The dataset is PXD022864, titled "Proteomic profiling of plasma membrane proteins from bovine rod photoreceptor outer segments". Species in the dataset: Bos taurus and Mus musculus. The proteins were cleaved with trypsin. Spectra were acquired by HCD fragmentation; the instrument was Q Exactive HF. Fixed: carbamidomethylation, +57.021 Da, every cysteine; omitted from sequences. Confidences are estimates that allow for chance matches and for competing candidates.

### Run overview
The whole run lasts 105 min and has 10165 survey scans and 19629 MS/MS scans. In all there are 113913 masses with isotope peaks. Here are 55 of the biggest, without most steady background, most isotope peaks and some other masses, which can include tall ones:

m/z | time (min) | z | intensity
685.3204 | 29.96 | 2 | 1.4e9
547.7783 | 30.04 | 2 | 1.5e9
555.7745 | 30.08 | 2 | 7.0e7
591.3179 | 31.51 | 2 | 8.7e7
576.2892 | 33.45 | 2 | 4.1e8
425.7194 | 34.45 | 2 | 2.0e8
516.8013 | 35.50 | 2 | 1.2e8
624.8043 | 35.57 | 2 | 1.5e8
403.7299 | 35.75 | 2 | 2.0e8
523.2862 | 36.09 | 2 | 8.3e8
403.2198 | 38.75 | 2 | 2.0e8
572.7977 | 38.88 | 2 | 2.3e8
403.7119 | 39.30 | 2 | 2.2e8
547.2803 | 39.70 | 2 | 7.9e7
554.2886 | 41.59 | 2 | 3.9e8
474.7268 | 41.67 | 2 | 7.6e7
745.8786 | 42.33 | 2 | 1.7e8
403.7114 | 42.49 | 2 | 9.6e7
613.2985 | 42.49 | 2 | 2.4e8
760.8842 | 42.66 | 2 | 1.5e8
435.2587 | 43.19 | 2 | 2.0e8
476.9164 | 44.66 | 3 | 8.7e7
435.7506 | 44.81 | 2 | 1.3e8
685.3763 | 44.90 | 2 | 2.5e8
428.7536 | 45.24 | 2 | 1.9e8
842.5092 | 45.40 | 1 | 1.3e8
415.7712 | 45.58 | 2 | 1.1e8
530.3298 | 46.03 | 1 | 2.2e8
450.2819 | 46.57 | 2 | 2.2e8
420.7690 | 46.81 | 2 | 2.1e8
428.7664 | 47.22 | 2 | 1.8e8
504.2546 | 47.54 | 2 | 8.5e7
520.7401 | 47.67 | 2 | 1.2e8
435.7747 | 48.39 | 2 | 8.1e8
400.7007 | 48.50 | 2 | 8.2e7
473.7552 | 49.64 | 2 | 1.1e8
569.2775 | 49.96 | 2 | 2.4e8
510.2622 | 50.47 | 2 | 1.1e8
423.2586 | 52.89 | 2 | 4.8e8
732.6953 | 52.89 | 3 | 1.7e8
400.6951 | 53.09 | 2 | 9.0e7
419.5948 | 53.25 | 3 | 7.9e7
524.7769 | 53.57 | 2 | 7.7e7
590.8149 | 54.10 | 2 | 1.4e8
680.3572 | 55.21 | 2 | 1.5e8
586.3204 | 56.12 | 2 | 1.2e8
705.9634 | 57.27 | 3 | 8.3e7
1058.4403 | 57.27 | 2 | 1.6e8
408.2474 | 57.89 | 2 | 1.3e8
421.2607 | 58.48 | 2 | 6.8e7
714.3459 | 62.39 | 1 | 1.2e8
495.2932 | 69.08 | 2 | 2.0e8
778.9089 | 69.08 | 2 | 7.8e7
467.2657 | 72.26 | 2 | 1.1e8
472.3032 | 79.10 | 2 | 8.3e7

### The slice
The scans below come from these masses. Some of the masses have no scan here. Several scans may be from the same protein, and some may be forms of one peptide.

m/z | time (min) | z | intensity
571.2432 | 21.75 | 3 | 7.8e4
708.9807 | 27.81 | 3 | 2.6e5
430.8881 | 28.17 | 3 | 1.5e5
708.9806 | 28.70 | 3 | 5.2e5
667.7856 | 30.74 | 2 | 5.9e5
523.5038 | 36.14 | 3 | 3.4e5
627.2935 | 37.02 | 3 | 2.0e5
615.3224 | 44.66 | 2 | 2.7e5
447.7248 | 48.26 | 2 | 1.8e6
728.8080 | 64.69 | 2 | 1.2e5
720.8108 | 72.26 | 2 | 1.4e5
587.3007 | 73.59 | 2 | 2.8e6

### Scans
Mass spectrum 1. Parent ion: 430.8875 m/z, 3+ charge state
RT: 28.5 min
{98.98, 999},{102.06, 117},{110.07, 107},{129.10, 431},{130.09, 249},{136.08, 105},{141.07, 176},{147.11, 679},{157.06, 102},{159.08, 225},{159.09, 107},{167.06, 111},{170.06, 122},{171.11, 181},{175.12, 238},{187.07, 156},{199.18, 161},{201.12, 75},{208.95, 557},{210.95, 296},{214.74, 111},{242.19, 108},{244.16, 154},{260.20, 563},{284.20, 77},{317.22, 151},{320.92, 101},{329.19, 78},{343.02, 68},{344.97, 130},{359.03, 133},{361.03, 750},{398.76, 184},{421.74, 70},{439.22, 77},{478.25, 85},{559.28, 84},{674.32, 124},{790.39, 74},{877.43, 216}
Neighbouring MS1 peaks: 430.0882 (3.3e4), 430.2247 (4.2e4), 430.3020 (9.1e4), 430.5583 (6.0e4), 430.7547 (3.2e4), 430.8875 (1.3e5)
Peak assignments:
y1 147.11
y6 790.39
y7 877.43
y7^2 439.22
b2 187.07
y1-18 129.10
y1-17 130.09
a2 159.08
immonium E 102.06
Proposed sequence: GEILSEEEQKK picked at isotope +1 (confidence 0.60)
Source protein: Choline/ethanolamine kinase (Chkb, O55229), if the peptide is right

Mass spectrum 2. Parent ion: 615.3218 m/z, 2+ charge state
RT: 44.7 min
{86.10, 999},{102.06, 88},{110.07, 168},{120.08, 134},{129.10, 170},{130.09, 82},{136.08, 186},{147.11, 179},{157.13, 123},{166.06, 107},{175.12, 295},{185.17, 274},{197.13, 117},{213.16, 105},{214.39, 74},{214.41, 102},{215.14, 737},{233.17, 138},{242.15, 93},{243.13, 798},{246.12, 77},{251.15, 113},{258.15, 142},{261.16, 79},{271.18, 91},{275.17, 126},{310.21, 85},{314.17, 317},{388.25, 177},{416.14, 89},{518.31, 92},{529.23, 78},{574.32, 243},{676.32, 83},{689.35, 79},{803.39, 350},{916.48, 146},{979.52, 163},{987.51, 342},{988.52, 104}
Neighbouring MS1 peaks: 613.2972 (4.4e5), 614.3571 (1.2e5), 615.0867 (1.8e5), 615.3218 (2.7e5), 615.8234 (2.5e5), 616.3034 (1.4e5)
Peak assignments: none
Proposed sequence: no reliable match

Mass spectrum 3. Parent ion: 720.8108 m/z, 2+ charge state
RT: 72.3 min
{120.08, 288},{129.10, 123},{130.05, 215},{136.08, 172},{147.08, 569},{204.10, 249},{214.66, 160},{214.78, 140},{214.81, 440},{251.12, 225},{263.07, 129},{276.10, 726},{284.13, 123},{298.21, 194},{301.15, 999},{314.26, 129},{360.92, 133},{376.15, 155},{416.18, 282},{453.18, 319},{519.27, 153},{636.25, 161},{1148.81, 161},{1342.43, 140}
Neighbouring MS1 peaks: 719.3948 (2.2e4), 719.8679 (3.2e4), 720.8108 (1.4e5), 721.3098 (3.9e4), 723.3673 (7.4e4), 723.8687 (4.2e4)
Peak assignments:
y1 147.08
y2 204.10
y3 301.15
y4 416.18
y1-17 130.05
y3-17 284.13
a2 251.12
int M[+15.9949]D 263.07
int DLM[+15.9949] 376.15
immonium F 120.08
Proposed sequence: MFGSNLDLM[+15.9949]DPGQ (confidence 0.55); alternatively M[+15.9949]FGSNLDLMDPGQ (confidence 0.30)
Source protein: cAMP-dependent protein kinase type II-alpha regulatory subunit (Prkar2a, P12367)

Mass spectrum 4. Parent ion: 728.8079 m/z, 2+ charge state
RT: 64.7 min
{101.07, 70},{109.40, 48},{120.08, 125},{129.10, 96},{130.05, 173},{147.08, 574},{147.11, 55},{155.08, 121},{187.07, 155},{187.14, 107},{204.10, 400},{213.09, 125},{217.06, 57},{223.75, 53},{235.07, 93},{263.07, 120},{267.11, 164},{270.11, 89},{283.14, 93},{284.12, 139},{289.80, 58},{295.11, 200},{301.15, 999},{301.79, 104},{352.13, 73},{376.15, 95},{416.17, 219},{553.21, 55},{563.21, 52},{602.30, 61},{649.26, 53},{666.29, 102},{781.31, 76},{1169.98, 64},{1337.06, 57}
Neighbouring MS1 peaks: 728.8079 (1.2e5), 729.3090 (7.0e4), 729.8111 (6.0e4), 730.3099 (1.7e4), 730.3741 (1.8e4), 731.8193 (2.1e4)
Peak assignments:
y1 147.08
y2 204.10
y3 301.15
y4 416.17
y5 563.21
b2 295.11
b3 352.13
b5 553.21
b6 666.29
b7 781.31
y1-17 130.05
y2-17 187.07
y3-18 283.14
y3-17 284.12
b6-64 602.30
b6-17 649.26
a2 267.11
int PG 155.08
int DP 213.09
int M[+15.9949]D 263.07
int DPG 270.11
int DLM[+15.9949] 376.15
immonium Q 101.07
immonium F 120.08
Proposed sequence: M[+15.9949]FGSNLDLM[+15.9949]DPGQ (confidence 0.99)
Source protein: cAMP-dependent protein kinase type II-alpha regulatory subunit (Prkar2a, P12367)

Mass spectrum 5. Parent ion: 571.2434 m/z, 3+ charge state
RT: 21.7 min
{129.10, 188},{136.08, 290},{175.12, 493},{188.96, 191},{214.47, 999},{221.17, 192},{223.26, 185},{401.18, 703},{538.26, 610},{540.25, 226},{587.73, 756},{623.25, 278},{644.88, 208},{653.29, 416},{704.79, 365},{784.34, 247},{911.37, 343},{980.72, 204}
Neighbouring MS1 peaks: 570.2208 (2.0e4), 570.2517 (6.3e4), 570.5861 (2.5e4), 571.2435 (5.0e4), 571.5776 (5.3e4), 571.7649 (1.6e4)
Peak assignments:
y1 175.12
y4 538.26
y5 653.29
y7 911.37
b6^2 401.18
b9^2 587.73
b10^2 623.25
b11^2 704.79
b4-17 540.25
immonium Y 136.08
Proposed sequence: RDREEDEEDAYER (confidence 0.99)
Source protein: RNA-binding protein 25 (Rbm25, B2RY56)

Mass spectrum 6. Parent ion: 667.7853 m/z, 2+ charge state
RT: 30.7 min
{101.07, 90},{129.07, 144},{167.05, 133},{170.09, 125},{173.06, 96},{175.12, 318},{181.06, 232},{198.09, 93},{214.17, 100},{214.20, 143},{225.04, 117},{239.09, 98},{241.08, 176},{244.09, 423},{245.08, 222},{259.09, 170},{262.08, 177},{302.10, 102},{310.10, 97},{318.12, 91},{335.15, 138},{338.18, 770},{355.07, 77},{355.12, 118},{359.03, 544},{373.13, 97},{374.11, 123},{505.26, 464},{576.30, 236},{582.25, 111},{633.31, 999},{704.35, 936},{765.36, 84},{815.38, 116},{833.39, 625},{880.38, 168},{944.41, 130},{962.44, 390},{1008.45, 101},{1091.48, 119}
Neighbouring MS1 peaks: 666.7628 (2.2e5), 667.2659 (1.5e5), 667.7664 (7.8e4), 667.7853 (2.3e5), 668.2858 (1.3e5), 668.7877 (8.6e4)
Peak assignments:
y1 175.12
y2 335.15
y4 505.26
y5 576.30
y6 633.31
y7 704.35
y8 833.39
y9 962.44
y10 1091.48
b2 129.07
b3 244.09
b4 373.13
y2-17 318.12
y8-18 815.38
b4-18 355.12
a2 101.07
int GD 173.06
int EE-18 241.08
int DE 245.08
int EE 259.09
int GDE 302.10
Proposed sequence: AGDEEEAGAGLCR (confidence 0.99)
Source protein: ATP-sensitive inward rectifier potassium channel 14 (Kcnj14, Q8JZN3)

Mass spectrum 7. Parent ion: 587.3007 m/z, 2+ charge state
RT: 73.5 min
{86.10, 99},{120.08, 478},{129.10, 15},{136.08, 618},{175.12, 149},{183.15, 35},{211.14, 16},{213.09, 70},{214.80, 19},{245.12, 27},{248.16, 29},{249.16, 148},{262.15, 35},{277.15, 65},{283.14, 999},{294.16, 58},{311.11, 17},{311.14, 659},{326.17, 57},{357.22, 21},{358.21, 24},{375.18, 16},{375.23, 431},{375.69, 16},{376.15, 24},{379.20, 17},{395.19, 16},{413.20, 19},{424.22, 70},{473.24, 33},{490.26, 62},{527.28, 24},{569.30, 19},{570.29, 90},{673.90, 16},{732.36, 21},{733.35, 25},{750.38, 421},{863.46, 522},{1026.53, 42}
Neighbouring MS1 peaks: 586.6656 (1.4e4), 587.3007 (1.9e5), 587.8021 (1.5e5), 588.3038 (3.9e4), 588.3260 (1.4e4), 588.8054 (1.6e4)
Peak assignments:
y1 175.12
y2 262.15
y3 375.23
y4 490.26
y5^2 294.16
y6 750.38
y6^2 375.69
y7 863.46
y8 1026.53
b2 311.14
b3 424.22
y2-17 245.12
y3-18 357.22
y3-17 358.21
y4-17 473.24
y5-18 569.30
y5-17 570.29
y6-18 732.36
y6-17 733.35
a2 283.14
int PD 213.09
int YL-28 249.16
int YL 277.15
int PDI 326.17
int YPD 376.15
int PDIS 413.20
immonium L/I 86.10
immonium F 120.08
immonium Y 136.08
Proposed sequence: FYLYPDISR (confidence 0.50); alternatively FYLYPDLSR (confidence 0.50)
Source protein: Sodium- and chloride-dependent GABA transporter 3 (Slc6a11, P31650) (or a close relative)

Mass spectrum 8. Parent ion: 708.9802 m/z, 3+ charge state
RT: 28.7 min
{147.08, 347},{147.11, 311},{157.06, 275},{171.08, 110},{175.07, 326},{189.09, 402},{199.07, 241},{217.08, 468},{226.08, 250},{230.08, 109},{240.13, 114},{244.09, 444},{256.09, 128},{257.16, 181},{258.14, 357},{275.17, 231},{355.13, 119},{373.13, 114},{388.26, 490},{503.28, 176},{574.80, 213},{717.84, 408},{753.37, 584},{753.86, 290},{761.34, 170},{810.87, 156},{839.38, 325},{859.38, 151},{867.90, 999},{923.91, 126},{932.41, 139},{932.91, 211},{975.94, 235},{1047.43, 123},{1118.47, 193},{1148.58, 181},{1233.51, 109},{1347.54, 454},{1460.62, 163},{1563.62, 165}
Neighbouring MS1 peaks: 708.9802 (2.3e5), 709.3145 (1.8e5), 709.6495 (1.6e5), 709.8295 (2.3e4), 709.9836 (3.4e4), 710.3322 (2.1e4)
Peak assignments:
y1 147.11
y2 275.17
y3 388.26
y4 503.28
y10 1148.58
y10^2 574.80
y13^2 717.84
y14^2 753.37
y15^2 810.87
y16^2 839.38
y17^2 867.90
y18^2 932.41
y19^2 975.94
b2 175.07
y2-18 257.16
y2-17 258.14
y17-17^2 859.38
y18-17^2 923.91
b2-18 157.06
b3-18 244.09
b4-18 373.13
a2 147.08
int SE-28 189.09
int SE-18 199.07
int SE 217.08
int ND 230.08
y18^2 13C 932.91
Proposed sequence: SSSEGGDAGNDTRN[+0.9840]TTADLQK (confidence 0.90)
Source protein: Hepatoma-derived growth factor-related protein 3 (Hdgfl3, Q9JMG7)

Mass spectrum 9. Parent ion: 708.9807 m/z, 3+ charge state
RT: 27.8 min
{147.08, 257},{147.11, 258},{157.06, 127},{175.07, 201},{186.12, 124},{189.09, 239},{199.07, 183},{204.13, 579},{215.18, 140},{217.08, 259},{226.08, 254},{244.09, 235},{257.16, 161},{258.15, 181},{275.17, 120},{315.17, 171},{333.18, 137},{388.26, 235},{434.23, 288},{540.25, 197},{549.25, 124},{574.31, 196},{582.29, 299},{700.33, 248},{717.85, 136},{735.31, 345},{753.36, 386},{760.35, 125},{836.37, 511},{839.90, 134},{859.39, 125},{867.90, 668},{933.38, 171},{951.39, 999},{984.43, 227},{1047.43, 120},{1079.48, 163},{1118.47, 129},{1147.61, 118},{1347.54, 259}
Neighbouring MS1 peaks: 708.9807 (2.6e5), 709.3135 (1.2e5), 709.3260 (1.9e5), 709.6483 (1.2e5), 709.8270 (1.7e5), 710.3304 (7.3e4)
The same precursor as scan 8. A modification may sit on another residue here, which would move the fragments between the two sites. Shared peaks include scan 8's b2, y1, y2, y3, y13^2, y14^2 and y17^2.
Peak assignments:
y1 147.11
y2 275.17
y3 388.26
y10 1147.61
y10^2 574.31
y13^2 717.85
y14^2 753.36
y17^2 867.90
b2 175.07
y2-18 257.16
y2-17 258.15
y17-17^2 859.39
b2-18 157.06
b3-18 244.09
a2 147.08
Proposed sequence: SSSEGGDAGN[+0.9840]DTRNTTADLQK (confidence 0.85)
Source protein: Hepatoma-derived growth factor-related protein 3 (Hdgfl3, Q9JMG7)

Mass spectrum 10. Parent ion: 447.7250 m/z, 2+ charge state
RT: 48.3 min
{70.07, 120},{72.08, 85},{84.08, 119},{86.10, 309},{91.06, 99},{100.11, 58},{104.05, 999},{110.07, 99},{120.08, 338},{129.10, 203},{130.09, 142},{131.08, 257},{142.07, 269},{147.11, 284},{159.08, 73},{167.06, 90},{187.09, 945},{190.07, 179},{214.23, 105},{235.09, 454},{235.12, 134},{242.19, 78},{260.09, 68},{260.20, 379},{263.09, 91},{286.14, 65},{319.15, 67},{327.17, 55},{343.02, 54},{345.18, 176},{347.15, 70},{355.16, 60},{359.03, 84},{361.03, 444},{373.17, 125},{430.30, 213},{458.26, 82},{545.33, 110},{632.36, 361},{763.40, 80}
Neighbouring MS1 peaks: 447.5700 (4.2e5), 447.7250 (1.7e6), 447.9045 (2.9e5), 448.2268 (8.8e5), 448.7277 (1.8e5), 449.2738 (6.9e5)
Peak assignments:
y1 147.11
y5 545.33
y6 632.36
y7 763.40
b2 263.09
y1-18 129.10
y1-17 130.09
a2 235.09
int TPS 286.14
immonium P 70.07
immonium K-17 84.08
immonium L/I 86.10
immonium M 104.05
Proposed sequence: MMSLTPSK (confidence 0.95)
Source protein: Serine protease HTRA1 (HTRA1, F1N152, Bos taurus)

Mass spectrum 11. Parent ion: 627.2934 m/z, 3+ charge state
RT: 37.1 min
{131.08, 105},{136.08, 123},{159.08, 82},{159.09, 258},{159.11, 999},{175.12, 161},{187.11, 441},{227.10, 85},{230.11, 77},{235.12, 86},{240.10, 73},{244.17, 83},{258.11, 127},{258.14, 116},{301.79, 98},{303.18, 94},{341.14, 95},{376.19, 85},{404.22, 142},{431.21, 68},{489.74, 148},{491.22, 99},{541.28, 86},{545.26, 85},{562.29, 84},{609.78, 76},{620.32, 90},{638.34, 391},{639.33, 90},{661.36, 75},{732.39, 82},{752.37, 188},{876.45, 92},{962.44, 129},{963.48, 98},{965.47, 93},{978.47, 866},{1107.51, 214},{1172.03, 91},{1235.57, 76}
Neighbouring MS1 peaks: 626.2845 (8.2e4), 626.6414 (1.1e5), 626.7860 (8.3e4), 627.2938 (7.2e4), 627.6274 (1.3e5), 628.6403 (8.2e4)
Peak assignments:
y1 175.12
y2 303.18
y3 404.22
y4 541.28
y5 638.34
y6 752.37
y8 978.47
y8^2 489.74
y9 1107.51
y10 1235.57
b2 187.11
b3 258.14
y5-18 620.32
y9-18^2 545.26
y10-17^2 609.78
a2 159.11
int AS-28 131.08
int AS 159.08
int EP 227.10
int TQ 230.11
int PH 235.12
int QE-18 240.10
int QE 258.11
int PEN 341.14
immonium W 159.09
Proposed sequence: SVASGGWQEPENPHTQR (confidence 0.99)
Source protein: Dynactin subunit 4 (Dctn4, Q8CBY8)

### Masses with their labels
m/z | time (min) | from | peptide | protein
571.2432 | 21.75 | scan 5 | RDREEDEEDAYER | Rbm25
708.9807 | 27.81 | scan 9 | SSSEGGDAGN[+0.9840]DTRNTTADLQK | Hdgfl3
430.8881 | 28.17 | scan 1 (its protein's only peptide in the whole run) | GEILSEEEQKK picked at isotope +1 (uncertain) | Chkb, if the peptide is right (rests on one peptide)
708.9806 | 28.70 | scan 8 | SSSEGGDAGNDTRN[+0.9840]TTADLQK | Hdgfl3
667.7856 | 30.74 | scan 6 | AGDEEEAGAGLCR | Kcnj14
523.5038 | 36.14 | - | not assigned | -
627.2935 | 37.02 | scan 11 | SVASGGWQEPENPHTQR | Dctn4
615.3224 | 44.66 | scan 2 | not assigned | -
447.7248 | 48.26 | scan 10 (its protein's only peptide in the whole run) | MMSLTPSK | HTRA1 (rests on one peptide)
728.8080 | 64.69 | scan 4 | M[+15.9949]FGSNLDLM[+15.9949]DPGQ | Prkar2a
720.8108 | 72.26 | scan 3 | MFGSNLDLM[+15.9949]DPGQ (site uncertain) | Prkar2a
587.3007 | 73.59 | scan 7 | FYLYPDISR (I or L uncertain) | Slc6a11 (or a close relative)